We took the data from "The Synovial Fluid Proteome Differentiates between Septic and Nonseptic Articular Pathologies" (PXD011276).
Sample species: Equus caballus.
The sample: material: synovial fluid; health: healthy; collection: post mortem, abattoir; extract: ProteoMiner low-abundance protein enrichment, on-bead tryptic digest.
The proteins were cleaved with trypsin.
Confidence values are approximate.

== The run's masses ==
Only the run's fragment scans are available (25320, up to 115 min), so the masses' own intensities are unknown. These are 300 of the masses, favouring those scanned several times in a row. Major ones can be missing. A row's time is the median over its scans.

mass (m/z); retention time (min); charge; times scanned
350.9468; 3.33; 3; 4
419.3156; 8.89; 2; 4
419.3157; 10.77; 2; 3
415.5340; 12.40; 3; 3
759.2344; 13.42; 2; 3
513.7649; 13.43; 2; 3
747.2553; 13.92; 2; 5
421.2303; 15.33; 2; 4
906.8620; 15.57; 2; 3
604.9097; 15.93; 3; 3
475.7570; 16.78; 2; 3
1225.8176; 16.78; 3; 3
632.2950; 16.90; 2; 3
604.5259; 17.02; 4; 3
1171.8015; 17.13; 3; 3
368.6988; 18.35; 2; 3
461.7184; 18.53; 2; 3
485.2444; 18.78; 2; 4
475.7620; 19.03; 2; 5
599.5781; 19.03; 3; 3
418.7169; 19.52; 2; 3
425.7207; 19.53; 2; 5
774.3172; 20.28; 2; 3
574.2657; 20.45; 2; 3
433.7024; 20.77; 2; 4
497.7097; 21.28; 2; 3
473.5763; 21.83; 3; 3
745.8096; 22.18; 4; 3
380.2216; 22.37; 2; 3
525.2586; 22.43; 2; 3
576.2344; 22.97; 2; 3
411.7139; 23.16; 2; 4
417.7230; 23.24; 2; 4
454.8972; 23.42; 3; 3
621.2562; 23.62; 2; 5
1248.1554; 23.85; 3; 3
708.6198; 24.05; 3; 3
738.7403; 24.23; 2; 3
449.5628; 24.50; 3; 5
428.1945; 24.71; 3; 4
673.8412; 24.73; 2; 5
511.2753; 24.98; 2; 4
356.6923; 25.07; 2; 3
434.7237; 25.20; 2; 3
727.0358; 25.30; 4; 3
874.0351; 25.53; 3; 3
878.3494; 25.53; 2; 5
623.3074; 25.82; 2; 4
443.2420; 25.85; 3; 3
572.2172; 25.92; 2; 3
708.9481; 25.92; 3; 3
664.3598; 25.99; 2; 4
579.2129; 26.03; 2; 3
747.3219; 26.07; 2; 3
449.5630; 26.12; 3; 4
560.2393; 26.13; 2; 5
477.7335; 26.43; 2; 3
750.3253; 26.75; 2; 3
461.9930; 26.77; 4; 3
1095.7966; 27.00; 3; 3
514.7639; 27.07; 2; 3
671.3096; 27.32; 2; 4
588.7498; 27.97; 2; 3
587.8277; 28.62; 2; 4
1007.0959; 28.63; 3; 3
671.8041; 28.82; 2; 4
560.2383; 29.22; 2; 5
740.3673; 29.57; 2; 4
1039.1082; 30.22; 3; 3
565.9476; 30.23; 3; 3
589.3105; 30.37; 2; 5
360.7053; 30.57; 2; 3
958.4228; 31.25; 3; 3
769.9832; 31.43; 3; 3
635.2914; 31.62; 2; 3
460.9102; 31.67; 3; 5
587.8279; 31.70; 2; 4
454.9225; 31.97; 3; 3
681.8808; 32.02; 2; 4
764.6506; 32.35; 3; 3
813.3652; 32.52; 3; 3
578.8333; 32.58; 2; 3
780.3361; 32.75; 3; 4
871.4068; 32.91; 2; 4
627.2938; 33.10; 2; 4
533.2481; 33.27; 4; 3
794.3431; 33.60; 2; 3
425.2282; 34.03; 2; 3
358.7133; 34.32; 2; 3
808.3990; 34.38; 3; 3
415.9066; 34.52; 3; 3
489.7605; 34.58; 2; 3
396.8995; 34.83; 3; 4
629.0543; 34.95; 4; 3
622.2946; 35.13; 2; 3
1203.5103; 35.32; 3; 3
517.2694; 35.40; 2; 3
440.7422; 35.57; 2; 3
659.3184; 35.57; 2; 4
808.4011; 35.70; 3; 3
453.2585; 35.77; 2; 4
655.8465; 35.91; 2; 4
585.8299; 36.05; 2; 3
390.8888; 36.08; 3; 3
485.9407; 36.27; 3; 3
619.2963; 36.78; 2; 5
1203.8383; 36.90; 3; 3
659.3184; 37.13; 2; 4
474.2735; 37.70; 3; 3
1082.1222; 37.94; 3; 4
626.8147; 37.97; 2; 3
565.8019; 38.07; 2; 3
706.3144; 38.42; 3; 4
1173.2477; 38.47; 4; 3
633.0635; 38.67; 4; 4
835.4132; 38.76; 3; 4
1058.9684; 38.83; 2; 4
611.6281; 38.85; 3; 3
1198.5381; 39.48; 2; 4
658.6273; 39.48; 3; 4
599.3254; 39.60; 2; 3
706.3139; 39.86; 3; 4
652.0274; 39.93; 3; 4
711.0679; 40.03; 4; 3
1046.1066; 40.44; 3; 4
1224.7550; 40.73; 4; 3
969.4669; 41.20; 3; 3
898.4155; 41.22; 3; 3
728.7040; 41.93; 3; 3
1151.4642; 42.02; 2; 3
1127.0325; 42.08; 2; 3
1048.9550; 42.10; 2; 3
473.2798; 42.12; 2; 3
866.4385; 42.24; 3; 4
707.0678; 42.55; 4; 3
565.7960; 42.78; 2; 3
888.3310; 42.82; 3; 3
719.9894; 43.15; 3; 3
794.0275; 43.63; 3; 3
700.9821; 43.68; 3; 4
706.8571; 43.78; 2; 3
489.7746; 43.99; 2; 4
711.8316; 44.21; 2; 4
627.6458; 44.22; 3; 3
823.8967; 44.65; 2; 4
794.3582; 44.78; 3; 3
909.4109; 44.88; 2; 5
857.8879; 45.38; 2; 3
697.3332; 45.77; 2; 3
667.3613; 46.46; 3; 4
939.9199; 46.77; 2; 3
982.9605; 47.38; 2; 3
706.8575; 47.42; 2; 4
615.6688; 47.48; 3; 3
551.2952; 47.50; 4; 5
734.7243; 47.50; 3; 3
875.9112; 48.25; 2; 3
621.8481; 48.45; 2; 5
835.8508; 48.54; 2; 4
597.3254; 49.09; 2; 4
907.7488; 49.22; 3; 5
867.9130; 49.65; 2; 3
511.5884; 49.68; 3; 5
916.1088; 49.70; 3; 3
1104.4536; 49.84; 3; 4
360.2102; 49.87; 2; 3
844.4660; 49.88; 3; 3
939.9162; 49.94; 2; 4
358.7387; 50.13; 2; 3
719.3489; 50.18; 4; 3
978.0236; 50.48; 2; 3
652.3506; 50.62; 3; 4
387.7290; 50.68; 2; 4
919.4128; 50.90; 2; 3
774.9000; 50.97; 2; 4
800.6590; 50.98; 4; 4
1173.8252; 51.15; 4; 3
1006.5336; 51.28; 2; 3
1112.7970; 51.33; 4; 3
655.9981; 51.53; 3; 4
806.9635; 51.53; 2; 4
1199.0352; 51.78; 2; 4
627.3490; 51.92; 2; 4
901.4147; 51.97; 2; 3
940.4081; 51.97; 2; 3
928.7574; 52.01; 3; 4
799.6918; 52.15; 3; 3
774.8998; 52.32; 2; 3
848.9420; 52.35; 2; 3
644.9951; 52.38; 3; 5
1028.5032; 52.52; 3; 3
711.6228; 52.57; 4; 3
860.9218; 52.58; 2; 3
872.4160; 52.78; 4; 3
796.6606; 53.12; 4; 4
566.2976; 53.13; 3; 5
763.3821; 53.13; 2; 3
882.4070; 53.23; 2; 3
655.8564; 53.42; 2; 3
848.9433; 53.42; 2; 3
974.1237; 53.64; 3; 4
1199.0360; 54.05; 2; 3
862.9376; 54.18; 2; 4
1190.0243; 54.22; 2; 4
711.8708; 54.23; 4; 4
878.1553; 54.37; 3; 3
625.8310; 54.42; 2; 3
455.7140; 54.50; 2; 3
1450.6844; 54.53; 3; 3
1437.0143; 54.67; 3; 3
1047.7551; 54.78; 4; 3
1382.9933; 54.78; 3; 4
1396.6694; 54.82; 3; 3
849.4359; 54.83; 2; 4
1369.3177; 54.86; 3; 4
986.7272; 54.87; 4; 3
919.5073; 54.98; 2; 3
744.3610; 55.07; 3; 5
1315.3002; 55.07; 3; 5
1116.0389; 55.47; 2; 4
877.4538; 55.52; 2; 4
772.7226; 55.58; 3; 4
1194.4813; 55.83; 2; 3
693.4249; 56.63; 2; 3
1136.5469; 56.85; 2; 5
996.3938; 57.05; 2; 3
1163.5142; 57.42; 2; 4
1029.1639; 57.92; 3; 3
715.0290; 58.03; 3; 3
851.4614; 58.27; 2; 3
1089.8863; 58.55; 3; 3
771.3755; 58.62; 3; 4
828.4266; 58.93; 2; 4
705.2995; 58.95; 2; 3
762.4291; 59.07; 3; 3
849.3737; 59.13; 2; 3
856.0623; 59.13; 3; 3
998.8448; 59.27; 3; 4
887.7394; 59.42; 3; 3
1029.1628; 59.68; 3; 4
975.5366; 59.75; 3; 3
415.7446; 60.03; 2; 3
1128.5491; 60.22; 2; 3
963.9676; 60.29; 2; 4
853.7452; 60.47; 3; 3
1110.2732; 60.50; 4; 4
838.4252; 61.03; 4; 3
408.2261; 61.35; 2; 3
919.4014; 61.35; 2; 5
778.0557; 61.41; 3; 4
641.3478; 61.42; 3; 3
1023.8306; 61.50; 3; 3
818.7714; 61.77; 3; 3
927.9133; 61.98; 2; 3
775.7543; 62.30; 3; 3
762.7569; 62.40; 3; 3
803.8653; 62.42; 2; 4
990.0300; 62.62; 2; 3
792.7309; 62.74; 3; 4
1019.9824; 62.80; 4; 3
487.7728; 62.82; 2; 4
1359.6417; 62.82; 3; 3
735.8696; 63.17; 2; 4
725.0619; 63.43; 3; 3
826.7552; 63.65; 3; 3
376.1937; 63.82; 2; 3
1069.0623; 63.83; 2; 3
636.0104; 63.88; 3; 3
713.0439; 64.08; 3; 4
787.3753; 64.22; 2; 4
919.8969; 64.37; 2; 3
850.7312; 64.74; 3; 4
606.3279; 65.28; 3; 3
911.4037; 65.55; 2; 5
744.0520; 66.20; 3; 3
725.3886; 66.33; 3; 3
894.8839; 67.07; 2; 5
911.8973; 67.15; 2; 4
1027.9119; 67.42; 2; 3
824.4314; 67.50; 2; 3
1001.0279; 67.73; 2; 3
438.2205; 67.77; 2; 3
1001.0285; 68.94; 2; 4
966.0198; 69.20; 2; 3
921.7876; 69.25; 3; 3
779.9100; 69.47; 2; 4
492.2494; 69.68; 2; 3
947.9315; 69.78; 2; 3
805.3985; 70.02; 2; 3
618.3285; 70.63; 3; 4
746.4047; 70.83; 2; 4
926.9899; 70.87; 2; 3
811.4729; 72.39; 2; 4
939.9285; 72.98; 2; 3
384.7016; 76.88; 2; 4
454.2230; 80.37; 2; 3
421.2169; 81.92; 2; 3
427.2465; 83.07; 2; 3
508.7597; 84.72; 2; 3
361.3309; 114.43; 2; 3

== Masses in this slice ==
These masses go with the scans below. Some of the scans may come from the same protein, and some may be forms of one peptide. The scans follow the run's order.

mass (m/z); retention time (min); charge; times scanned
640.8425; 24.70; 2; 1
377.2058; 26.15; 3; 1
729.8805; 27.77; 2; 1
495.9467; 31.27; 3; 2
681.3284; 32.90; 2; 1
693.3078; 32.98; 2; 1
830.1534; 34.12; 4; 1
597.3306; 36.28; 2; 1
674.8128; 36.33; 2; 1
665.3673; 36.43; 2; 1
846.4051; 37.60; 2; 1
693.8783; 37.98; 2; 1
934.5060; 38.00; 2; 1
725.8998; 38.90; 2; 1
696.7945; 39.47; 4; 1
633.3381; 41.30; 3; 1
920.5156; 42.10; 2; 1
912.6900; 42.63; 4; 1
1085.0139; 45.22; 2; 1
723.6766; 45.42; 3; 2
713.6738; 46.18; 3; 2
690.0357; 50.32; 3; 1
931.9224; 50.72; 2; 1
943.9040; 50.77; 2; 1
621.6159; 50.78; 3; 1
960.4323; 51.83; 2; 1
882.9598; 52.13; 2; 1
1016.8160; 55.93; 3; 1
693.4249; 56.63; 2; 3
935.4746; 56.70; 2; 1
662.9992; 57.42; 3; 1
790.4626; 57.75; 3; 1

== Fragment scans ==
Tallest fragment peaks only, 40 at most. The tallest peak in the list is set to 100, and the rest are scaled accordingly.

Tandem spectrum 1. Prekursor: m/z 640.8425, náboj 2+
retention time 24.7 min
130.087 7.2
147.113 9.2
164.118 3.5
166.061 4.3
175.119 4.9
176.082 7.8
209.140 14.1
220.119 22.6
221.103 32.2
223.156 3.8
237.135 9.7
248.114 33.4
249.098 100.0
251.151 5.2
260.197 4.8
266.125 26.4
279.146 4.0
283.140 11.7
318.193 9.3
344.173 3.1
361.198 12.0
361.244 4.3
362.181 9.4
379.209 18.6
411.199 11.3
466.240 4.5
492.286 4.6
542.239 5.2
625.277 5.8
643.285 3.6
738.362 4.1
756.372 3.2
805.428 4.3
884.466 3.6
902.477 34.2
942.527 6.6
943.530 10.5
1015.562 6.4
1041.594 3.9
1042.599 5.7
Matched peaks: 147.113 y1 | 260.197 y2 | 361.244 y3 | 492.286 y4 | 805.428 y7 | 902.477 y8 | 1015.562 y9 | 266.125 b2 | 379.209 b3 | 130.087 y1-NH3 | 884.466 y8-H2O | 248.114 b2-H2O | 249.098 b2-NH3 | 361.198 b3-H2O | 362.181 b3-NH3 | 223.156 internal HL-CO | 251.151 internal HL | 283.140 internal PGQ | 411.199 internal PGQQ | 542.239 internal PGQQM | 643.285 internal PGQQMT
Proposed peptide: QHLPGQQMTLK (0.99)
Source protein: Complement C3 (C3, A0A9L0RG95)

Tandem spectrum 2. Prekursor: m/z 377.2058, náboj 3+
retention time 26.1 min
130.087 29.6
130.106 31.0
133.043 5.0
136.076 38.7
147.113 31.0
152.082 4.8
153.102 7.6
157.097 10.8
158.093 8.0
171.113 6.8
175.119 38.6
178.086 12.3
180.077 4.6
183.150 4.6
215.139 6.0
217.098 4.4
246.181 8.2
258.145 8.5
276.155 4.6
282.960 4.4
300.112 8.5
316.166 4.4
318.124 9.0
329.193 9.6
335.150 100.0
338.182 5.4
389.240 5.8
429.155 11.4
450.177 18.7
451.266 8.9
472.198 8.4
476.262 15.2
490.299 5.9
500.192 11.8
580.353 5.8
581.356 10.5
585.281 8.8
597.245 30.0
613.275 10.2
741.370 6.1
Matched peaks: 147.113 y1 | 276.155 y2 | 389.240 y3 | 300.112 b2 | 429.155 b3 | 500.192 b4 | 613.275 b5 | 741.370 b6 | 130.087 y1-NH3 | 258.145 y2-H2O | 472.198 a4 | 585.281 a5
Proposed peptide: C[Pyro-carbamidomethyl]REALKLEK (0.75)
Source protein: a variant or close relative of Complement C3 (C3, A0A9L0RG95), if the peptide is right

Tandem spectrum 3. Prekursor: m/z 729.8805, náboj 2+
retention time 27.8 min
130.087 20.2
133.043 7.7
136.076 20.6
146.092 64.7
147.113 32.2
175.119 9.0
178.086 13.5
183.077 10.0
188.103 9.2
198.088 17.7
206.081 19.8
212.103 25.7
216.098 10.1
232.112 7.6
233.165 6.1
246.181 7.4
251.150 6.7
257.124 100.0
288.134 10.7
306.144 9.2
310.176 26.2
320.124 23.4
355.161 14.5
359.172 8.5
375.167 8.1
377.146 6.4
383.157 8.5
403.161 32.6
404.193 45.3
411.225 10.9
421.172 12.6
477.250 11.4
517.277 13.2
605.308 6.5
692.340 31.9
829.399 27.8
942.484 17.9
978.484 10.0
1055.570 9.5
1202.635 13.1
Matched peaks: 147.113 y1 | 246.181 y2 | 477.250 y4 | 605.308 y5 | 692.340 y6 | 829.399 y7 | 942.484 y8 | 1055.570 y9 | 1202.635 y10 | 257.124 b2 | 404.193 b3 | 517.277 b4 | 130.087 y1-NH3 | 188.103 internal SQ-CO | 198.088 internal SQ-H2O | 216.098 internal SQ | 251.150 internal LH | 133.043 imm(C(cam))
Proposed peptide: [Carbamidomethyl]-AQFILHSQAC[Carbamidomethyl]VK (0.75)
Source protein: Complement C3 (C3, A0A9L0RG95), if the peptide is right

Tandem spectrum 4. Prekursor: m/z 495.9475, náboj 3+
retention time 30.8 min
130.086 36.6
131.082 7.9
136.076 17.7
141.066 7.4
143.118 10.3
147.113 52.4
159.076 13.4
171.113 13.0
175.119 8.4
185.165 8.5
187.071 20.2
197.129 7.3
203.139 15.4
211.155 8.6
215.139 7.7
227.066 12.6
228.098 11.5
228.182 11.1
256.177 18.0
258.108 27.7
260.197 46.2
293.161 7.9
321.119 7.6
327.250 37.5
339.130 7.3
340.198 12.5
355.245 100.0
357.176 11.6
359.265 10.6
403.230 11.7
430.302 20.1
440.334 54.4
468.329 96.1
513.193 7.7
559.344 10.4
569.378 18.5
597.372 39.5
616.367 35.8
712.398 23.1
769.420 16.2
Matched peaks: 147.113 y1 | 260.197 y2 | 359.265 y3 | 430.302 y4 | 559.344 y5 | 616.367 y6 | 256.177 b2 | 355.245 b3 | 468.329 b4 | 597.372 b5 | 712.398 b6 | 769.420 b7 | 130.086 y1-NH3 | 228.182 a2 | 327.250 a3 | 440.334 a4 | 569.378 a5 | 131.082 internal GT-CO | 141.066 internal GT-H2O | 143.118 internal AV-CO | 159.076 internal GT | 171.113 internal AV | 187.071 internal GE | 258.108 internal GEA | 357.176 internal GEAV
Proposed peptide: RVVIEDGTGEAVLK (0.99)
Source protein: Complement C3 (C3, A0A9L0RG95)

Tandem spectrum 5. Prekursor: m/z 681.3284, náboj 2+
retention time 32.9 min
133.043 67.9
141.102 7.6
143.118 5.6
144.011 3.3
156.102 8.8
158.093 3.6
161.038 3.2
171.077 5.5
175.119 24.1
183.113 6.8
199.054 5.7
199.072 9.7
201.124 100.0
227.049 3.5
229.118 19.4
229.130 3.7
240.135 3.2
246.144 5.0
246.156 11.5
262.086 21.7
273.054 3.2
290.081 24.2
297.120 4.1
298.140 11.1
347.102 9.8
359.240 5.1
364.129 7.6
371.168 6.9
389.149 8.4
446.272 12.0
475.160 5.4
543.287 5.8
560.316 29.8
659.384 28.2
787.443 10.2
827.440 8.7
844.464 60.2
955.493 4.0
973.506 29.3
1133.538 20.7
Matched peaks: 175.119 y1 | 246.156 y2 | 359.240 y3 | 446.272 y4 | 560.316 y5 | 659.384 y6 | 787.443 y7 | 844.464 y8 | 973.506 y9 | 1133.538 y10 | 229.118 b2 | 389.149 b3 | 158.093 y1-NH3 | 229.130 y2-NH3 | 543.287 y5-NH3 | 827.440 y8-NH3 | 955.493 y9-H2O | 201.124 a2 | 262.086 internal C[Carbamidomethyl]E-CO | 290.081 internal C[Carbamidomethyl]E | 347.102 internal C[Carbamidomethyl]EG | 475.160 internal C[Carbamidomethyl]EGQ | 133.043 imm(C(cam))
Proposed peptide: DIC[Carbamidomethyl]EGQVNSLAR (0.99)
Source protein: Complement C3 (C3, A0A9L0RG95)

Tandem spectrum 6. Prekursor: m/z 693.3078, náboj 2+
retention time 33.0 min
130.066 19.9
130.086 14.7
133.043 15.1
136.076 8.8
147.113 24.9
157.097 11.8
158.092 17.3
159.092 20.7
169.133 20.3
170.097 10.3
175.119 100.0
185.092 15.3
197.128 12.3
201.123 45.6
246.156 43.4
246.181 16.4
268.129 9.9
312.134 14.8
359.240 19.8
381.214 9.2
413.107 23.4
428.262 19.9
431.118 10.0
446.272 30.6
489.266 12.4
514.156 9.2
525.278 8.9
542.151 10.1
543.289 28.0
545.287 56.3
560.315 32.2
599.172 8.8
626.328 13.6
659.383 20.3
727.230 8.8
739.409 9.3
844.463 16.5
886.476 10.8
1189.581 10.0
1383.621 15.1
Against scan 5, this peptide measures about 23.96 Da heavier. The peaks in common include that scan's y1, y2, y3, y4, y5, y6 and y8. Moved by the same mass: scan 5's b3 to 413.107.
Matched peaks: 175.119 y1 | 246.156 y2 | 359.240 y3 | 446.272 y4 | 560.315 y5 | 659.383 y6 | 844.463 y8 | 413.107 b3 | 542.151 b4 | 599.172 b5 | 727.230 b6 | 158.092 y1-NH3 | 428.262 y4-H2O | 543.289 y5-NH3 | 514.156 a4 | 201.123 internal SL | 133.043 imm(C(cam))
Proposed peptide: DIC[Carbamidomethyl]EGQVNSLAR + an aluminium ion in place of three protons (+23.958 Da) (site open) (0.90)
Source protein: Complement C3 (C3, A0A9L0RG95)

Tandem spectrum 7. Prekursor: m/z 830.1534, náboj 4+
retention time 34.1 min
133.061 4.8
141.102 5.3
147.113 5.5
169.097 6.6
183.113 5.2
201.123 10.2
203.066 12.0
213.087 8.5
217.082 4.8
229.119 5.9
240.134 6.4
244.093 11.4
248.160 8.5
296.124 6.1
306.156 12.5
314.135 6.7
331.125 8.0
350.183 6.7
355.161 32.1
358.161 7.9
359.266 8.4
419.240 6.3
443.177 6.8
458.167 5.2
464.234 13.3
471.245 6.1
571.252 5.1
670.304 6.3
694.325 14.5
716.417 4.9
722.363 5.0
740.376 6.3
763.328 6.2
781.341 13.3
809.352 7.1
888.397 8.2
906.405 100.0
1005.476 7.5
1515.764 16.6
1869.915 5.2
Matched peaks: 147.113 y1 | 248.160 y2 | 464.234 y4 | 694.325 y6 | 809.352 y7 | 906.405 y8 | 1005.476 y9 | 169.097 b2 | 306.156 b3 | 419.240 b4 | 1515.764 b14 | 1869.915 b18 | 888.397 y8-H2O | 141.102 a2 | 183.113 internal LS-H2O | 201.123 internal LS | 203.066 internal SD | 213.087 internal PD | 217.082 internal DT | 229.119 internal EV | 240.134 internal PAA | 244.093 internal DQ | 296.124 internal PDT-H2O | 314.135 internal PDT | 331.125 internal SDQ | 355.161 internal PAAD | 358.161 internal EEV | 443.177 internal PDTE
Proposed peptide: PAHLGQNGVQREEVPAADLSDQVPDTESETK (0.90)
Source protein: a variant or close relative of Complement C3 (C3, A0A9L0RG95)

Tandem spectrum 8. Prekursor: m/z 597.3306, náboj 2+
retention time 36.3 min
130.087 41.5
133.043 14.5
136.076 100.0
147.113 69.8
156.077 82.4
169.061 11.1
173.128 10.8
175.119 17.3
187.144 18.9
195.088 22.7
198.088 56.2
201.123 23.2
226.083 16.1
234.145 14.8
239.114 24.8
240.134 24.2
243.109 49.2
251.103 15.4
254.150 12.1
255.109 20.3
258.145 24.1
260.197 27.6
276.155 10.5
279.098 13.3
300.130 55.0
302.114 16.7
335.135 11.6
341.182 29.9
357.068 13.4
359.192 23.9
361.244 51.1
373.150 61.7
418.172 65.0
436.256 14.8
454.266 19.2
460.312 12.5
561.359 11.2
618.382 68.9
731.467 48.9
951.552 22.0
Matched peaks: 147.113 y1 | 260.197 y2 | 361.244 y3 | 460.312 y4 | 561.359 y5 | 618.382 y6 | 731.467 y7 | 951.552 y9 | 243.109 b2 | 300.130 b3 | 130.087 y1-NH3 | 226.083 b2-NH3 | 173.128 internal TV-CO | 201.123 internal TV | 240.134 internal GTV-H2O | 258.145 internal GTV | 335.135 internal NGY | 359.192 internal GTVT | 136.076 imm(Y)
Proposed peptide: [Carbamidomethyl]-ANGYLGTVTIK (0.60)
Source protein: Complement C3 (C3, A0A9L0RG95), if the peptide is right

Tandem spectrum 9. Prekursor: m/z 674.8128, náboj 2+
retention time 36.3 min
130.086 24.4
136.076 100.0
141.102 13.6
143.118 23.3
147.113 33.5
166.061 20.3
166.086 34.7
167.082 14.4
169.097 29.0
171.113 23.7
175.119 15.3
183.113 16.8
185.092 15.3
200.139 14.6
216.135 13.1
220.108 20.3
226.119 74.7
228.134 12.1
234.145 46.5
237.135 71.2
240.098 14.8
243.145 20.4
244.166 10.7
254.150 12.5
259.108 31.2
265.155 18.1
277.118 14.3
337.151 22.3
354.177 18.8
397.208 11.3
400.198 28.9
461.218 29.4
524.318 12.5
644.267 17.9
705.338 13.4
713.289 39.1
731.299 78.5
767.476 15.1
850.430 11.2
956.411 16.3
Matched peaks: 166.086 y1 | 265.155 y2 | 237.135 b2 | 400.198 b3 | 644.267 b5 | 731.299 b6 | 956.411 b8 | 713.289 b6-H2O | 354.177 internal PQQ | 136.076 imm(Y)
Proposed peptide: VHYEDSPQQVF (0.99)
Source protein: Complement C3 (C3, A0A9L0RG95)

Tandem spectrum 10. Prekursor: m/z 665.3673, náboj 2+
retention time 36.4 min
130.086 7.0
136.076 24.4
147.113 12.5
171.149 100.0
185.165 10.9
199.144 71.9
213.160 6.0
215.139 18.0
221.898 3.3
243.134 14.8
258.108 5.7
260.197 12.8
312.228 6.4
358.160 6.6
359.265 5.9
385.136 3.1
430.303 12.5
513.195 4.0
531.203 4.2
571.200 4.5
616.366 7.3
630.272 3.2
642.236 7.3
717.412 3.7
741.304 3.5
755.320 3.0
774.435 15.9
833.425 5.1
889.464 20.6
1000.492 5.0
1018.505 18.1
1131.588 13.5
Compared with scan 4, this peptide measures about 156.10 Da lighter. The peaks in common include scan 4's y1, y2, y3, y4 and y6. Moved by the same mass: scan 4's b3 to 199.144 (b2 here), b4 to 312.228 (b3 here).
Matched peaks: 147.113 y1 | 260.197 y2 | 359.265 y3 | 430.303 y4 | 616.366 y6 | 717.412 y7 | 774.435 y8 | 889.464 y9 | 1018.505 y10 | 1131.588 y11 | 199.144 b2 | 312.228 b3 | 130.086 y1-NH3 | 1000.492 y10-H2O | 171.149 a2 | 185.165 internal VI-CO | 213.160 internal VI | 215.139 internal IE-CO | 243.134 internal IE | 258.108 internal GEA | 358.160 internal IED
Proposed peptide: VVIEDGTGEAVLK (0.99)
Source protein: Complement C3 (C3, A0A9L0RG95)

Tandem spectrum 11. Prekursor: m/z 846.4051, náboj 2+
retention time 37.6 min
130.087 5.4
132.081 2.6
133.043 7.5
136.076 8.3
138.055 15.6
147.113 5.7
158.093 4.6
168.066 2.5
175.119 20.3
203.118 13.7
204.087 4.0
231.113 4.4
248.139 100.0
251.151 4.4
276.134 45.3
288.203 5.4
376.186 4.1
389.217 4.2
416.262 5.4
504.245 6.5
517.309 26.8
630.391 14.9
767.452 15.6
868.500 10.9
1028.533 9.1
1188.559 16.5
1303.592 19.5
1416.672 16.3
Matched peaks: 175.119 y1 | 288.203 y2 | 416.262 y3 | 517.309 y4 | 630.391 y5 | 767.452 y6 | 868.500 y7 | 1028.533 y8 | 1188.559 y9 | 1303.592 y10 | 1416.672 y11 | 276.134 b2 | 389.217 b3 | 504.245 b4 | 158.093 y1-NH3 | 248.139 a2 | 251.151 internal HI | 376.186 internal FLD | 133.043 imm(C(cam))
Proposed peptide: [Carbamidomethyl]-AFLDC[Carbamidomethyl]C[Carbamidomethyl]THITQLR (0.70)
Source protein: Complement C3 (C3, A0A9L0RG95), if the peptide is right

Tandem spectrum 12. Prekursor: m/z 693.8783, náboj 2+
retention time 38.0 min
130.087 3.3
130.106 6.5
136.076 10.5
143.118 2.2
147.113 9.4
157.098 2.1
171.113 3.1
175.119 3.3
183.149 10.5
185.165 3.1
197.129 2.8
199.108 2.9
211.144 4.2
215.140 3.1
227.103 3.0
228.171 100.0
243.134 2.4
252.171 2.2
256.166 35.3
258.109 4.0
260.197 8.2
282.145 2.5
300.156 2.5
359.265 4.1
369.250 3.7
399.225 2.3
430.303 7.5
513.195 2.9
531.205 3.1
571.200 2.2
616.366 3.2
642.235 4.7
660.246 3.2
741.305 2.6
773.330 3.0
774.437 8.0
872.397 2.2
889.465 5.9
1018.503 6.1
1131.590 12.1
Compared with scan 10, the neutral mass is about 57.02 Da heavier. Shared peaks include that scan's y2, y3, y4, y6, y8, y9, y10 and y11. Shifted by that mass: scan 10's b2 to 256.166, b3 to 369.250.
Matched peaks: 147.113 y1 | 260.197 y2 | 359.265 y3 | 430.303 y4 | 616.366 y6 | 774.437 y8 | 889.465 y9 | 1018.503 y10 | 1131.590 y11 | 157.098 b1 | 256.166 b2 | 369.250 b3 | 130.087 y1-NH3 | 228.171 a2 | 143.118 internal AV-CO | 171.113 internal AV | 215.140 internal IE-CO | 243.134 internal IE | 258.109 internal GEA | 282.145 internal EAV-H2O | 300.156 internal EAV
Proposed peptide: [Carbamidomethyl]-VVIEDGTGEAVLK (0.85)
Source protein: Complement C3 (C3, A0A9L0RG95)

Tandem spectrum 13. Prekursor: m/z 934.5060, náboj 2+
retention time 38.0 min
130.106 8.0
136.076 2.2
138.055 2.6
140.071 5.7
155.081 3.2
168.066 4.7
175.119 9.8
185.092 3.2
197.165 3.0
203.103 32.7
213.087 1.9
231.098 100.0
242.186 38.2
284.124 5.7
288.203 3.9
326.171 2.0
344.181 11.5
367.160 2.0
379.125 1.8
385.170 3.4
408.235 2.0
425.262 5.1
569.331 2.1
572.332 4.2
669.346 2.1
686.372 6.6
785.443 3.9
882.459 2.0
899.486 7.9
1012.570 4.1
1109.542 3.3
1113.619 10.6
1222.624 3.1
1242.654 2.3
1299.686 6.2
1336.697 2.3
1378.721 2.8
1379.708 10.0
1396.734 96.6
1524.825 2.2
Matched peaks: 175.119 y1 | 288.203 y2 | 425.262 y3 | 572.332 y4 | 686.372 y5 | 785.443 y6 | 899.486 y7 | 1012.570 y8 | 1113.619 y9 | 1242.654 y10 | 1299.686 y11 | 1396.734 y12 | 1524.825 y13 | 231.098 b2 | 344.181 b3 | 569.331 b5 | 408.235 y3-NH3 | 669.346 y5-NH3 | 882.459 y7-NH3 | 1378.721 y12-H2O | 1379.708 y12-NH3 | 213.087 b2-H2O | 326.171 b3-H2O | 203.103 a2 | 155.081 internal PG | 242.186 internal LK | 284.124 internal PGE | 385.170 internal PGET
Proposed peptide: TELKPGETLNVNFHLR (0.99)
Source protein: Complement C3 (C3, A0A9L0RG95)

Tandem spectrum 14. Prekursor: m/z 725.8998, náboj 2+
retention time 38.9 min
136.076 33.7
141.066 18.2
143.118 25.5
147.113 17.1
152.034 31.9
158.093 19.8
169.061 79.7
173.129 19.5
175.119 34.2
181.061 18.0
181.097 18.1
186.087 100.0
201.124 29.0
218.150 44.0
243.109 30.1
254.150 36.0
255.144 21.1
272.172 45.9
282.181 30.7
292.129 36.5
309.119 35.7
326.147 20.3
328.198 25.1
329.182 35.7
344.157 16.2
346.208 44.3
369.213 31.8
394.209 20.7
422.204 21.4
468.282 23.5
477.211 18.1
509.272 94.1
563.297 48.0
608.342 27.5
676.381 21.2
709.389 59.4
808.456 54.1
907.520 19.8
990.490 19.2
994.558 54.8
Matched peaks: 147.113 y1 | 218.150 y2 | 346.208 y3 | 509.272 y4 | 608.342 y5 | 709.389 y6 | 808.456 y7 | 907.520 y8 | 994.558 y9 | 186.087 b2 | 243.109 b3 | 344.157 b4 | 201.124 y2-NH3 | 328.198 y3-H2O | 329.182 y3-NH3 | 169.061 b2-NH3 | 326.147 b4-H2O | 158.093 a2 | 292.129 internal YQ | 136.076 imm(Y)
Proposed peptide: GQGTLSVVTVYQAK (0.99)
Source protein: a variant or close relative of Complement C3 (C3, A0A9L0RG95)

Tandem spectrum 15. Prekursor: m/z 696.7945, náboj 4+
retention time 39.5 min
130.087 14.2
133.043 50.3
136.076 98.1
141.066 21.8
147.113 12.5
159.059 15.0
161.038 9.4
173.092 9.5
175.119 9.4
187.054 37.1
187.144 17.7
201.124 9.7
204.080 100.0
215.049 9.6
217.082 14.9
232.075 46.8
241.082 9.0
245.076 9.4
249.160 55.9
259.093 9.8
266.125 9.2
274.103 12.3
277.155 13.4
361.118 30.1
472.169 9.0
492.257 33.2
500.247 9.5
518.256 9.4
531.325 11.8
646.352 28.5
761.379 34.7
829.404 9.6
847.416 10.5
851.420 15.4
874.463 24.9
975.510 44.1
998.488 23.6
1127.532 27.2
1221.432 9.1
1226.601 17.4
Matched peaks: 147.113 y1 | 531.325 y4 | 646.352 y5 | 761.379 y6 | 874.463 y7 | 975.510 y8 | 232.075 b2 | 361.118 b3 | 130.087 y1-NH3 | 133.043 a1 | 204.080 a2 | 201.124 internal VT | 217.082 internal ES | 241.082 internal EE-H2O | 245.076 internal DE | 259.093 internal EE | 266.125 internal HQ | 500.247 internal LDDR
Proposed peptide: C[Carbamidomethyl]AEESC[Carbamidomethyl]FMHQADDEVTLDDRLDK (0.90)
Source protein: a variant or close relative of Complement C3 (C3, A0A9L0RG95)
Probable co-eluting peptide: LYSETGDVVEFAC[Carbamidomethyl]KPGYR, charge 3, m/z 697.67; its peaks: 175.119 y1 | 277.155 b2 | 492.257 y4 | 851.420 y7 | 998.488 y8 | 1127.532 y9 | 1226.601 y10

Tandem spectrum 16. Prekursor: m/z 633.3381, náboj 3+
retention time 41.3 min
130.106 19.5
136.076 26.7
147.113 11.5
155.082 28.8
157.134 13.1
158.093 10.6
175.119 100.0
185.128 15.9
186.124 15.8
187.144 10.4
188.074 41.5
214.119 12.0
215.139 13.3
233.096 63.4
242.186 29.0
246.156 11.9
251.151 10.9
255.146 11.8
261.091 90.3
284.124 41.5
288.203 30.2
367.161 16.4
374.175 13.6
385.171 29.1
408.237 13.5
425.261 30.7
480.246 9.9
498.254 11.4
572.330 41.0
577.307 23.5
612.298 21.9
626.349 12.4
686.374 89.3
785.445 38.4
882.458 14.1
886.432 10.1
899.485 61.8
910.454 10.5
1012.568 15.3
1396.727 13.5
Matched peaks: 175.119 y1 | 288.203 y2 | 425.261 y3 | 572.330 y4 | 686.374 y5 | 785.445 y6 | 899.485 y7 | 1012.568 y8 | 1396.727 y12 | 261.091 b2 | 374.175 b3 | 886.432 b8 | 158.093 y1-NH3 | 408.237 y3-NH3 | 882.458 y7-NH3 | 233.096 a2 | 155.082 internal PG | 186.124 internal NV-CO | 187.144 internal TL-CO | 214.119 internal NV | 215.139 internal TL | 242.186 internal LK | 251.151 internal HL | 284.124 internal PGE | 385.171 internal PGET | 498.254 internal PGETL | 612.298 internal PGETLN
Proposed peptide: MELKPGETLNVNFHLR (0.99)
Source protein: a variant or close relative of Complement C3 (C3, A0A9L0RG95)

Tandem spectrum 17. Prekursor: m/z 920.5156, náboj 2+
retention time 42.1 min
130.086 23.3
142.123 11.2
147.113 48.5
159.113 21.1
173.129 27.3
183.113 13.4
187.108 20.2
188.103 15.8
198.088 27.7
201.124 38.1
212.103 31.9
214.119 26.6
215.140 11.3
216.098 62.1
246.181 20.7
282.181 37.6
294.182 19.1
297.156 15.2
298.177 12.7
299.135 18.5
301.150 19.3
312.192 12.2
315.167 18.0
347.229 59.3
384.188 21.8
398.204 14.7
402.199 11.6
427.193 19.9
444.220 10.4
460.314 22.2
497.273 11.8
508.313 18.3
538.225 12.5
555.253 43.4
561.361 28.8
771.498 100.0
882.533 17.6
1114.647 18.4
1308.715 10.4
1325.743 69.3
Matched peaks: 147.113 y1 | 246.181 y2 | 347.229 y3 | 460.314 y4 | 561.361 y5 | 771.498 y7 | 1114.647 y10 | 1325.743 y12 | 201.124 b2 | 130.086 y1-NH3 | 882.533 y8-NH3 | 1308.715 y12-NH3 | 183.113 b2-H2O | 282.181 b3-H2O | 497.273 b5-H2O | 173.129 a2 | 159.113 internal SV-CO | 187.108 internal SV | 188.103 internal NT-CO | 198.088 internal NT-H2O | 212.103 internal PN | 214.119 internal VN | 215.140 internal LT | 216.098 internal NT | 294.182 internal PLT-H2O | 297.156 internal VNT-H2O | 299.135 internal PNS | 301.150 internal SVN | 312.192 internal PLT | 315.167 internal VNT | 402.199 internal SVNT | 427.193 internal NTPN | 555.253 internal PNSQQ
Proposed peptide: LSVNTPNSQQPLTITVK (0.99)
Source protein: a variant or close relative of Complement C3 (C3, A0A9L0RG95)

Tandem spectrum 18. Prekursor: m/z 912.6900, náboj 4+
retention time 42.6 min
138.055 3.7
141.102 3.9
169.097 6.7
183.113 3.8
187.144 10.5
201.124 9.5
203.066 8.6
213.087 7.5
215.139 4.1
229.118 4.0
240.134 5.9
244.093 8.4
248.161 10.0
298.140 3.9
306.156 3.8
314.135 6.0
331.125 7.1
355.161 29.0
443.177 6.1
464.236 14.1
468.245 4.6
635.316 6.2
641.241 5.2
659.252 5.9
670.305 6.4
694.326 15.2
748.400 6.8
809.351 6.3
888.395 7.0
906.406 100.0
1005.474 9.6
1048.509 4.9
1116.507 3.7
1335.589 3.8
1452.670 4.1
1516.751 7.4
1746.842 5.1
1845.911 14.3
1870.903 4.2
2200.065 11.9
Compared with scan 7, the neutral mass is about 330.15 Da heavier. Shared peaks include that scan's y2, y4, y6, y7, y8 and y9. Moved by the same mass: scan 7's b14 to 1845.911 (b17 here), b18 to 2200.065 (b21 here).
Matched peaks: 248.161 y2 | 464.236 y4 | 694.326 y6 | 809.351 y7 | 906.406 y8 | 1005.474 y9 | 1335.589 y12 | 215.139 b2 | 635.316 b6 | 748.400 b7 | 1048.509 b10 | 1746.842 b16 | 1845.911 b17 | 2200.065 b21 | 888.395 y8-H2O | 1116.507 y10-NH3 | 187.144 a2 | 141.102 internal PA-CO | 169.097 internal PA | 183.113 internal LS-H2O | 201.124 internal LS | 203.066 internal SD | 213.087 internal DP | 229.118 internal LD | 240.134 internal PAA | 244.093 internal QN[Deamidated] | 306.156 internal PAH | 314.135 internal PDT | 331.125 internal SDQ | 355.161 internal PAAD | 443.177 internal PDTE | 468.245 internal PAADL | 659.252 internal PDTESE
Proposed peptide: TLDPAHLGQN[Deamidated]GVQREEVPAADLSDQVPDTESETK (0.80) / TLDPAHLGQ[Deamidated]NGVQREEVPAADLSDQVPDTESETK (0.05)
These differ only in where the modification sits.
Source protein: a variant or close relative of Complement C3 (C3, A0A9L0RG95)

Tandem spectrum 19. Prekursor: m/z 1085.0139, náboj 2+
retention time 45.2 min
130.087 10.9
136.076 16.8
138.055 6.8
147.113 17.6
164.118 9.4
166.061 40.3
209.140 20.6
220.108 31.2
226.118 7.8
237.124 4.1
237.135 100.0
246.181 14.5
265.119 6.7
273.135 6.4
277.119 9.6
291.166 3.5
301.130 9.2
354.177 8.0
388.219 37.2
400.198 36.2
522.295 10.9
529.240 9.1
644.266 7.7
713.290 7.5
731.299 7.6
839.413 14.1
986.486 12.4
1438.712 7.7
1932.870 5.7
Against scan 9, the neutral mass is about 820.40 Da heavier. Recurring here: scan 9's b2, b3, b5 and b6. Moved by the same mass: that scan's y1 to 986.486 (y8 here).
Matched peaks: 147.113 y1 | 246.181 y2 | 522.295 y4 | 839.413 y7 | 986.486 y8 | 1438.712 y12 | 1932.870 y16 | 237.135 b2 | 400.198 b3 | 529.240 b4 | 644.266 b5 | 731.299 b6 | 130.087 y1-NH3 | 713.290 b6-H2O | 209.140 a2 | 226.118 internal PQ | 273.135 internal HY-CO | 277.119 internal EF | 301.130 internal HY | 354.177 internal PQQ | 136.076 imm(Y)
Proposed peptide: VHYEDSPQQVFSTEFEVK (0.99)
Source protein: a variant or close relative of Complement C3 (C3, A0A9L0RG95)

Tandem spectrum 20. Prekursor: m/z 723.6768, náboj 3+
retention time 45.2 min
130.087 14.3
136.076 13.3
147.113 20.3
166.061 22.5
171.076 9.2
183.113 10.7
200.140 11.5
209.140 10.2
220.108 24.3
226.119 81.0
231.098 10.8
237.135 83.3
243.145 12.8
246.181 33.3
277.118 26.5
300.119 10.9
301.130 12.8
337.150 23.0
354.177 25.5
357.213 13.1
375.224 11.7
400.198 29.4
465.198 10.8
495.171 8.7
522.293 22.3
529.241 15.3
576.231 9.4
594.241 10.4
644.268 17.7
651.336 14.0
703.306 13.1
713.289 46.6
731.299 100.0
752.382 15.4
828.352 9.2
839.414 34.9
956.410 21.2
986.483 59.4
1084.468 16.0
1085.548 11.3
Same neutral mass as scan 19, in a different charge state and at about the same time. Recurring here: that scan's b4, b5, b6, y1, y2, y4, y7 and y8.
Matched peaks: 147.113 y1 | 246.181 y2 | 375.224 y3 | 522.293 y4 | 651.336 y5 | 752.382 y6 | 839.414 y7 | 986.483 y8 | 1085.548 y9 | 237.135 b2 | 400.198 b3 | 529.241 b4 | 644.268 b5 | 731.299 b6 | 828.352 b7 | 956.410 b8 | 1084.468 b9 | 130.087 y1-NH3 | 357.213 y3-H2O | 713.289 b6-H2O | 209.140 a2 | 703.306 a6 | 226.119 internal PQ | 231.098 internal TE | 277.118 internal EF | 300.119 internal DSP | 301.130 internal HY | 354.177 internal PQQ | 465.198 internal FSTE | 495.171 internal YEDS | 136.076 imm(Y)
Proposed peptide: VHYEDSPQQVFSTEFEVK (0.99)
Source protein: a variant or close relative of Complement C3 (C3, A0A9L0RG95)

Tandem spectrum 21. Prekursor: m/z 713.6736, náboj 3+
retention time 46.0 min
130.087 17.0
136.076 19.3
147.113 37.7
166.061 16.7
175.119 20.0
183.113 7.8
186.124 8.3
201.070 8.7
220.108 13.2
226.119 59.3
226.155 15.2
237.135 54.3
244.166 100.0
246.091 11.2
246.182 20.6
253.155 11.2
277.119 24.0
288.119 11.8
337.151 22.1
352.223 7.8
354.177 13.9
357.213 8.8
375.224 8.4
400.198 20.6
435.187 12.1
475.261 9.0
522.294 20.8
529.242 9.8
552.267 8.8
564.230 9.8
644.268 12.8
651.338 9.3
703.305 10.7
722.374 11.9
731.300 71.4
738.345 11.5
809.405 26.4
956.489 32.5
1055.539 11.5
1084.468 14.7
Relative to scan 9, this peptide measures about 790.39 Da heavier. The peaks in common include that scan's b2, b3, b5 and b6. Shifted by that mass: scan 9's y2 to 1055.539 (y9 here).
Matched peaks: 147.113 y1 | 246.182 y2 | 375.224 y3 | 522.294 y4 | 651.338 y5 | 722.374 y6 | 809.405 y7 | 1055.539 y9 | 237.135 b2 | 400.198 b3 | 529.242 b4 | 644.268 b5 | 731.300 b6 | 1084.468 b9 | 130.087 y1-NH3 | 357.213 y3-H2O | 703.305 a6 | 226.119 internal PQ | 277.119 internal EF | 288.119 internal SAE | 354.177 internal PQQ | 435.187 internal FSAE | 136.076 imm(Y)
Proposed peptide: VHYEDSPQQVFSAEFEVK (0.99)
Source protein: Complement C3 (C3, A0A9L0RG95)

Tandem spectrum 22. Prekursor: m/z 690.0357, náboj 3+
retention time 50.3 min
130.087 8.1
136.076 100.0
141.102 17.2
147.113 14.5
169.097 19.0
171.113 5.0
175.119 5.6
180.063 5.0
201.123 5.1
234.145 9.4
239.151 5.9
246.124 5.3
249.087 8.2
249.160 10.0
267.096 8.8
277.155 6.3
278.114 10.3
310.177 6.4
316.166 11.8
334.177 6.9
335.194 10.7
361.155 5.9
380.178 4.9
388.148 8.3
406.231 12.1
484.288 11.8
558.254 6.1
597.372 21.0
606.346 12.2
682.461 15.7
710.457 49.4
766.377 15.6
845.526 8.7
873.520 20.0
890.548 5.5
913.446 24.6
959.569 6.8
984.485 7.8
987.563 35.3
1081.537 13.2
Matched peaks: 147.113 y1 | 234.145 y2 | 335.194 y3 | 406.231 y4 | 606.346 y6 | 766.377 y7 | 913.446 y8 | 984.485 y9 | 1081.537 y10 | 484.288 b4 | 597.372 b5 | 710.457 b6 | 873.520 b7 | 987.563 b8 | 130.087 y1-NH3 | 239.151 b2-NH3 | 682.461 a6 | 845.526 a7 | 959.569 a8 | 141.102 internal PA-CO | 169.097 internal PA | 201.123 internal SL | 249.160 internal LY-CO | 277.155 internal LY | 278.114 internal YN | 316.166 internal PAF | 361.155 internal C[Carbamidomethyl]SL | 136.076 imm(Y)
Proposed peptide: VRVELLYNPAFC[Carbamidomethyl]SLATSK (0.99)
Source protein: Complement C3 (C3, A0A9L0RG95)

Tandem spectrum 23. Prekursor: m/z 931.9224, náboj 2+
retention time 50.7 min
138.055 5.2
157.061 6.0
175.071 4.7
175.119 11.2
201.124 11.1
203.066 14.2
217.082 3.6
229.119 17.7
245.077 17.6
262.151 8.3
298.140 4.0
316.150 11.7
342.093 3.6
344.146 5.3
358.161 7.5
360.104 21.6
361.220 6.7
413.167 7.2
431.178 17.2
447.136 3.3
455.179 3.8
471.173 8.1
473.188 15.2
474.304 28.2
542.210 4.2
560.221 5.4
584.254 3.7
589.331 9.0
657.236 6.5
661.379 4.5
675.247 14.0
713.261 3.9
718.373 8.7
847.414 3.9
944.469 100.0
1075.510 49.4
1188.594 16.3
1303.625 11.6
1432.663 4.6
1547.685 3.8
Matched peaks: 175.119 y1 | 262.151 y2 | 361.220 y3 | 474.304 y4 | 589.331 y5 | 718.373 y6 | 847.414 y7 | 944.469 y8 | 1075.510 y9 | 1188.594 y10 | 1303.625 y11 | 1432.663 y12 | 1547.685 y13 | 203.066 b2 | 316.150 b3 | 431.178 b4 | 560.221 b5 | 675.247 b6 | 298.140 b3-H2O | 413.167 b4-H2O | 542.210 b5-H2O | 657.236 b6-H2O | 175.071 a2 | 201.124 internal DL-CO | 217.082 internal DE-CO | 229.119 internal DL | 245.077 internal DE | 342.093 internal DED-H2O | 344.146 internal DLD | 358.161 internal LDE | 360.104 internal DED | 471.173 internal PEED | 473.188 internal DLDE | 584.254 internal PEEDI
Proposed peptide: SDLDEDIMPEEDIVSR (0.99)
Source protein: Complement C3 (C3, A0A9L0RG95)

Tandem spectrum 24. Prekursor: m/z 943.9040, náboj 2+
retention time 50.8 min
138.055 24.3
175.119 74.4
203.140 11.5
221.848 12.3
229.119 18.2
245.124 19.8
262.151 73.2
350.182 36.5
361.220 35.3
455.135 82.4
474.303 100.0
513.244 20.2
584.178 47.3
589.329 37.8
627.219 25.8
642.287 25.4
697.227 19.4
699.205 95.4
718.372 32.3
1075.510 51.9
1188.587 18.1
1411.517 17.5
Relative to scan 23, this peptide measures about 23.96 Da heavier. The peaks in common include scan 23's y1, y2, y3, y4, y5, y6, y9 and y10. Moved by the same mass: scan 23's b4 to 455.135, b5 to 584.178, b6 to 699.205.
Matched peaks: 175.119 y1 | 262.151 y2 | 361.220 y3 | 474.303 y4 | 589.329 y5 | 718.372 y6 | 1075.510 y9 | 1188.587 y10 | 455.135 b4 | 584.178 b5 | 699.205 b6 | 245.124 y2-NH3 | 229.119 internal LD
Proposed peptide: SDLDEDIMPEEDIVSR plus an aluminium ion in place of three protons (+23.958 Da), site not determined (0.90)
Source protein: Complement C3 (C3, A0A9L0RG95)

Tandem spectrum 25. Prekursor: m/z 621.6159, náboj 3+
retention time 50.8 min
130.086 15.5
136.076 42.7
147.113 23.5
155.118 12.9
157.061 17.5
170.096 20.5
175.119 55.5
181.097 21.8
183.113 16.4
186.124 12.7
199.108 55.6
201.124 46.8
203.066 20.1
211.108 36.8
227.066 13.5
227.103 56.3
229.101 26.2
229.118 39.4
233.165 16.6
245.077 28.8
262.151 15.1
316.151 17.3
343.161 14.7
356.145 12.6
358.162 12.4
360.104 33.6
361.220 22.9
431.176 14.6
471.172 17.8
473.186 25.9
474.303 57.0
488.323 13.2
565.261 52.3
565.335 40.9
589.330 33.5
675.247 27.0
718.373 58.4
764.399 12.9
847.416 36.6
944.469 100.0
The same neutral mass as scan 23, in a different charge state and at about the same time. Shared peaks include that scan's y1, y2, y3, y4, y5, y6, y7 and y8.
Matched peaks: 175.119 y1 | 262.151 y2 | 361.220 y3 | 474.303 y4 | 589.330 y5 | 718.373 y6 | 847.416 y7 | 944.469 y8 | 203.066 b2 | 316.151 b3 | 431.176 b4 | 675.247 b6 | 356.145 internal PEE | 358.162 internal LDE | 360.104 internal DED | 471.172 internal PEED | 473.186 internal DLDE
Proposed peptide: SDLDEDIMPEEDIVSR (0.99)
Source protein: Complement C3 (C3, A0A9L0RG95)

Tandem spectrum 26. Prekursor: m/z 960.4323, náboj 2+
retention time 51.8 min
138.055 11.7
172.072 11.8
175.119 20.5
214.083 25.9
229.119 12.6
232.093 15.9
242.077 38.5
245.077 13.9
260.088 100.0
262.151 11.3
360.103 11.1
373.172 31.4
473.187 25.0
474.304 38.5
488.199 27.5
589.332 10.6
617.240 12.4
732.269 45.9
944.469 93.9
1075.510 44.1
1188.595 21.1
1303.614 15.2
Relative to scan 23, the neutral mass is about 57.02 Da heavier. Shared peaks include that scan's y1, y2, y4, y5, y8, y9, y10 and y11. Shifted by that mass: that scan's b2 to 260.088, b3 to 373.172, b4 to 488.199, b5 to 617.240, b6 to 732.269.
Matched peaks: 175.119 y1 | 262.151 y2 | 474.304 y4 | 589.332 y5 | 944.469 y8 | 1075.510 y9 | 1188.595 y10 | 1303.614 y11 | 260.088 b2 | 373.172 b3 | 488.199 b4 | 617.240 b5 | 732.269 b6 | 242.077 b2-H2O | 232.093 a2 | 229.119 internal DL | 245.077 internal DE | 360.103 internal DED | 473.187 internal DLDE
Proposed peptide: [Carbamidomethyl]-SDLDEDIMPEEDIVSR (0.75)
Source protein: Complement C3 (C3, A0A9L0RG95), if the peptide is right

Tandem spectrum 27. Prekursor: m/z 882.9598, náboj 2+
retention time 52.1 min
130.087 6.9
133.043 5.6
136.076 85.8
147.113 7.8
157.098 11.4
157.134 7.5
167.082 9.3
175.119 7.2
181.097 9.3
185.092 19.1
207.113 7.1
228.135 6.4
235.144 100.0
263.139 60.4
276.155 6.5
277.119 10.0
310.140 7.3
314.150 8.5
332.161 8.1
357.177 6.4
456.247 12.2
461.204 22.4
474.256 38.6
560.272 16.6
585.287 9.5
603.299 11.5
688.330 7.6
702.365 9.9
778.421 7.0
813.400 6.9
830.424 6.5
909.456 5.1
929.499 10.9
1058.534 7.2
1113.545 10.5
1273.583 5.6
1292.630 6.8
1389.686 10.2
Matched peaks: 147.113 y1 | 276.155 y2 | 474.256 y4 | 603.299 y5 | 702.365 y6 | 830.424 y7 | 929.499 y8 | 1058.534 y9 | 1292.630 y11 | 1389.686 y12 | 263.139 b2 | 130.087 y1-NH3 | 456.247 y4-H2O | 585.287 y5-H2O | 813.400 y7-NH3 | 235.144 a2 | 157.098 internal PS-CO | 167.082 internal PS-H2O | 185.092 internal PS | 228.135 internal VQ | 277.119 internal FE | 314.150 internal PSF-H2O | 332.161 internal PSF | 357.177 internal EVQ | 461.204 internal PSFE | 560.272 internal PSFEV | 688.330 internal PSFEVQ | 136.076 imm(Y)
Proposed peptide: YVLPSFEVQVEPTEK (0.99)
Source protein: Complement C3 (C3, A0A9L0RG95)

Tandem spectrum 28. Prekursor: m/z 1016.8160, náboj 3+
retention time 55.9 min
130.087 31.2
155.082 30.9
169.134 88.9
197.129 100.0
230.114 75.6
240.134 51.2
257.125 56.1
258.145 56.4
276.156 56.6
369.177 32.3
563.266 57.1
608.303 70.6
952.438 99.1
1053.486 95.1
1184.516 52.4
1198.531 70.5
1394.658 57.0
Matched peaks: 276.156 y2 | 563.266 y5 | 952.438 y9 | 1053.486 y10 | 1184.516 y11 | 240.134 b2 | 608.303 b6 | 1198.531 b11 | 1394.658 b13 | 130.087 y1-NH3 | 258.145 y2-H2O | 169.134 internal PV-CO | 197.129 internal PV | 230.114 internal TQ | 257.125 internal QQ | 369.177 internal PDGV
Proposed peptide: [Gln->pyro-Glu]-QKPDGVFQEDAPVITQQMTGGFQSAEEK (0.90)
Source protein: a variant or close relative of Complement C3 (C3, A0A9L0RG95)

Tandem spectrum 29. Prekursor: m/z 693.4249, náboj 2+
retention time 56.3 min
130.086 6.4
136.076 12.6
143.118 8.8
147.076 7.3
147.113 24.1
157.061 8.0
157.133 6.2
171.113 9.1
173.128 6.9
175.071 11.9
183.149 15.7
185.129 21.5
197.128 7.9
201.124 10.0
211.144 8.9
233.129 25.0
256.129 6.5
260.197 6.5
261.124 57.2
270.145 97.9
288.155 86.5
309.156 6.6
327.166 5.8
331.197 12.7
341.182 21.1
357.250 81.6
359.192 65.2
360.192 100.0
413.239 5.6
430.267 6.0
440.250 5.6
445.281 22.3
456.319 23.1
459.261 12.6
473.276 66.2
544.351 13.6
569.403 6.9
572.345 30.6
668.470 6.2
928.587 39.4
Matched peaks: 147.113 y1 | 260.197 y2 | 357.250 y3 | 456.319 y4 | 569.403 y5 | 668.470 y6 | 928.587 y8 | 175.071 b2 | 288.155 b3 | 359.192 b4 | 130.086 y1-NH3 | 157.061 b2-H2O | 270.145 b3-H2O | 341.182 b4-H2O | 440.250 b5-H2O | 147.076 a2 | 331.197 a4 | 143.118 internal AV-CO | 157.133 internal LA-CO | 171.113 internal AV | 173.128 internal SL-CO | 183.149 internal PL-CO | 185.129 internal LA | 197.128 internal VP | 201.124 internal SL | 211.144 internal PL | 233.129 internal PY-CO | 261.124 internal PY | 360.192 internal VPY | 459.261 internal VPYV | 473.276 internal PYVI | 572.345 internal PYVIV | 136.076 imm(Y)
Proposed peptide: SSLAVPYVIVPLK (0.99)
Source protein: Complement C3 (C3, A0A9L0RG95)

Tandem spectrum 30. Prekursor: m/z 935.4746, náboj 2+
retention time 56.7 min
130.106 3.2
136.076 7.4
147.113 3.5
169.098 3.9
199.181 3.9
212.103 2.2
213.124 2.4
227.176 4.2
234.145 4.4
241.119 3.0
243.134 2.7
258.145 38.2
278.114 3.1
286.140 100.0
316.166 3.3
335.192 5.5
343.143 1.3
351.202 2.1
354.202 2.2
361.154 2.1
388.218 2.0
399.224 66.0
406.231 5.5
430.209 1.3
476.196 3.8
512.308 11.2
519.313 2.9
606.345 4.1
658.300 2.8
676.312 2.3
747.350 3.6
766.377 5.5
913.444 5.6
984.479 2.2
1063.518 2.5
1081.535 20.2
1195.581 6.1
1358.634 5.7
Relative to scan 22, the neutral mass is about 198.15 Da lighter. The peaks in common include scan 22's y2, y3, y4, y6, y7, y8, y9 and y10. Shifted by that mass: that scan's b4 to 286.140 (b2 here), b5 to 399.224 (b3 here), b6 to 512.308 (b4 here).
Matched peaks: 147.113 y1 | 234.145 y2 | 335.192 y3 | 406.231 y4 | 519.313 y5 | 606.345 y6 | 766.377 y7 | 913.444 y8 | 984.479 y9 | 1081.535 y10 | 1195.581 y11 | 1358.634 y12 | 286.140 b2 | 399.224 b3 | 512.308 b4 | 388.218 y4-H2O | 1063.518 y10-H2O | 258.145 a2 | 169.098 internal PA | 199.181 internal LL-CO | 212.103 internal NP | 227.176 internal LL | 243.134 internal EL | 278.114 internal YN | 316.166 internal PAF | 343.143 internal C[Carbamidomethyl]SL-H2O | 361.154 internal C[Carbamidomethyl]SL | 430.209 internal NPAF | 476.196 internal PAFC[Carbamidomethyl] | 676.312 internal PAFC[Carbamidomethyl]SL | 136.076 imm(Y)
Proposed peptide: [Carbamidomethyl]-VELLYNPAFC[Carbamidomethyl]SLATSK (0.70)
Source protein: Complement C3 (C3, A0A9L0RG95), if the peptide is right

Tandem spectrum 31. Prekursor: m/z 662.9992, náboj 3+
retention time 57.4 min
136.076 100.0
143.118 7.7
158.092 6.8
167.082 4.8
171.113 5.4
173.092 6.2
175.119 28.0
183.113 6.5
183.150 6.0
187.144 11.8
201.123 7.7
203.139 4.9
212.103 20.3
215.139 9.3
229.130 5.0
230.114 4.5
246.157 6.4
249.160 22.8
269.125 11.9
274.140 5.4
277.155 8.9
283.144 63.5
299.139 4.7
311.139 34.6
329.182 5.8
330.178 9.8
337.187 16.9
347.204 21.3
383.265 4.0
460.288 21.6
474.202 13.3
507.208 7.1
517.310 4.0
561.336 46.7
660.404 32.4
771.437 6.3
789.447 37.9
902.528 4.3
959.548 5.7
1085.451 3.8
Matched peaks: 175.119 y1 | 246.157 y2 | 347.204 y3 | 460.288 y4 | 561.336 y5 | 660.404 y6 | 789.447 y7 | 902.528 y8 | 959.548 y9 | 311.139 b2 | 474.202 b3 | 1085.451 b9 | 158.092 y1-NH3 | 229.130 y2-NH3 | 330.178 y3-NH3 | 771.437 y7-H2O | 283.144 a2 | 143.118 internal GL-CO | 171.113 internal GL | 173.092 internal TA | 183.113 internal VT-H2O | 187.144 internal TI-CO | 201.123 internal VT | 212.103 internal PN | 215.139 internal TI | 249.160 internal YI-CO | 269.125 internal PNG | 277.155 internal YI | 507.208 internal YIDD | 136.076 imm(Y)
Proposed peptide: FYYIDDPNGLEVTITAR (0.99)
Source protein: Complement C3 (C3, A0A9L0RG95)

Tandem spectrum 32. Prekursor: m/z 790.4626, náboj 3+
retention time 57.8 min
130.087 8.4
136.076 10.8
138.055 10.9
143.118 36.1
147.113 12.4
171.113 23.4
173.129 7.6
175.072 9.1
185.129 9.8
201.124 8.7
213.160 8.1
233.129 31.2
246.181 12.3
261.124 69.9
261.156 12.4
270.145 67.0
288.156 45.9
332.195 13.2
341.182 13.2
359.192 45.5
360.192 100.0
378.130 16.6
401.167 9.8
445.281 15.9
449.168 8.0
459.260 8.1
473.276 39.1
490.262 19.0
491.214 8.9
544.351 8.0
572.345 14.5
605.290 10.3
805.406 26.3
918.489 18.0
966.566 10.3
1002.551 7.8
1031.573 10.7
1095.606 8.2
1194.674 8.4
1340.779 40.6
Relative to scan 29, the neutral mass is about 983.53 Da heavier. The peaks in common include scan 29's b2, b3, b4 and y1. Shifted by that mass: scan 29's y3 to 1340.779 (y12 here).
Matched peaks: 147.113 y1 | 246.181 y2 | 1002.551 y9 | 1340.779 y12 | 175.072 b2 | 288.156 b3 | 359.192 b4 | 130.087 y1-NH3 | 270.145 b3-H2O | 341.182 b4-H2O | 360.192 internal VPY | 459.260 internal VPYV | 473.276 internal PYVI | 572.345 internal PYVIV | 136.076 imm(Y)
Proposed peptide: SSLAVPYVIVPLKTGLQEVEVK (0.90)
Source protein: Complement C3 (C3, A0A9L0RG95)

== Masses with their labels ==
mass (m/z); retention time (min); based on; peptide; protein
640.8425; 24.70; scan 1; QHLPGQQMTLK; Complement C3 (A0A9L0RG95)
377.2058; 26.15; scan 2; C[Pyro-carbamidomethyl]REALKLEK (uncertain); a variant or close relative of Complement C3 (A0A9L0RG95), if the peptide is right
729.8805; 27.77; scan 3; [Carbamidomethyl]-AQFILHSQAC[Carbamidomethyl]VK (uncertain); Complement C3 (A0A9L0RG95), if the peptide is right
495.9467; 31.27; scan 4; RVVIEDGTGEAVLK; Complement C3 (A0A9L0RG95)
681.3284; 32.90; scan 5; DIC[Carbamidomethyl]EGQVNSLAR; Complement C3 (A0A9L0RG95)
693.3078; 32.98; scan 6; DIC[Carbamidomethyl]EGQVNSLAR with an aluminium ion in place of three protons (+23.958 Da) (unlocalised); Complement C3 (A0A9L0RG95)
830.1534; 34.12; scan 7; PAHLGQNGVQREEVPAADLSDQVPDTESETK; a variant or close relative of Complement C3 (A0A9L0RG95)
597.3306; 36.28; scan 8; [Carbamidomethyl]-ANGYLGTVTIK (uncertain); Complement C3 (A0A9L0RG95), if the peptide is right
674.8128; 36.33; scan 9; VHYEDSPQQVF; Complement C3 (A0A9L0RG95)
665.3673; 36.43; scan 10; VVIEDGTGEAVLK; Complement C3 (A0A9L0RG95)
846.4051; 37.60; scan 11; [Carbamidomethyl]-AFLDC[Carbamidomethyl]C[Carbamidomethyl]THITQLR (uncertain); Complement C3 (A0A9L0RG95), if the peptide is right
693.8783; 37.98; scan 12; [Carbamidomethyl]-VVIEDGTGEAVLK; Complement C3 (A0A9L0RG95)
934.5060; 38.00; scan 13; TELKPGETLNVNFHLR; Complement C3 (A0A9L0RG95)
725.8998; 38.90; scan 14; GQGTLSVVTVYQAK; a variant or close relative of Complement C3 (A0A9L0RG95)
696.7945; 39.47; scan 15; C[Carbamidomethyl]AEESC[Carbamidomethyl]FMHQADDEVTLDDRLDK; a variant or close relative of Complement C3 (A0A9L0RG95)
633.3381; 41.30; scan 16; MELKPGETLNVNFHLR; a variant or close relative of Complement C3 (A0A9L0RG95)
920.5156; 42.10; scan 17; LSVNTPNSQQPLTITVK; a variant or close relative of Complement C3 (A0A9L0RG95)
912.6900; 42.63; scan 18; TLDPAHLGQN[Deamidated]GVQREEVPAADLSDQVPDTESETK (site uncertain); a variant or close relative of Complement C3 (A0A9L0RG95)
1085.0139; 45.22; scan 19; VHYEDSPQQVFSTEFEVK; a variant or close relative of Complement C3 (A0A9L0RG95)
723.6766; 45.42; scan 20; VHYEDSPQQVFSTEFEVK; a variant or close relative of Complement C3 (A0A9L0RG95)
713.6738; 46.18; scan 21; VHYEDSPQQVFSAEFEVK; Complement C3 (A0A9L0RG95)
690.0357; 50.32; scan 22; VRVELLYNPAFC[Carbamidomethyl]SLATSK; Complement C3 (A0A9L0RG95)
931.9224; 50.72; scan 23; SDLDEDIMPEEDIVSR; Complement C3 (A0A9L0RG95)
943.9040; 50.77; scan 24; SDLDEDIMPEEDIVSR with an aluminium ion in place of three protons (+23.958 Da) (unlocalised); Complement C3 (A0A9L0RG95)
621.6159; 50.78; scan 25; SDLDEDIMPEEDIVSR; Complement C3 (A0A9L0RG95)
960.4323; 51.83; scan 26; [Carbamidomethyl]-SDLDEDIMPEEDIVSR (uncertain); Complement C3 (A0A9L0RG95), if the peptide is right
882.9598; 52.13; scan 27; YVLPSFEVQVEPTEK; Complement C3 (A0A9L0RG95)
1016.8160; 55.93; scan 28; [Gln->pyro-Glu]-QKPDGVFQEDAPVITQQMTGGFQSAEEK; a variant or close relative of Complement C3 (A0A9L0RG95)
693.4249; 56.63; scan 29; SSLAVPYVIVPLK; Complement C3 (A0A9L0RG95)
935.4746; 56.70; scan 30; [Carbamidomethyl]-VELLYNPAFC[Carbamidomethyl]SLATSK (uncertain); Complement C3 (A0A9L0RG95), if the peptide is right
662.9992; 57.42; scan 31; FYYIDDPNGLEVTITAR; Complement C3 (A0A9L0RG95)
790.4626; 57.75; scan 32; SSLAVPYVIVPLKTGLQEVEVK; Complement C3 (A0A9L0RG95)

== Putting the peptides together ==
- Scans 1, 4, 5, 6, 7, 9, 10, 12, 13, 14, 15, 16, 17, 18, 19, 20, 21, 22, 23, 24, 25, 27, 28, 29, 31 and 32: 21 peptides of Complement C3 (C3, A0A9L0RG95) or of its close relatives. Scans 2, 3, 8, 11, 26 and 30 may belong here too.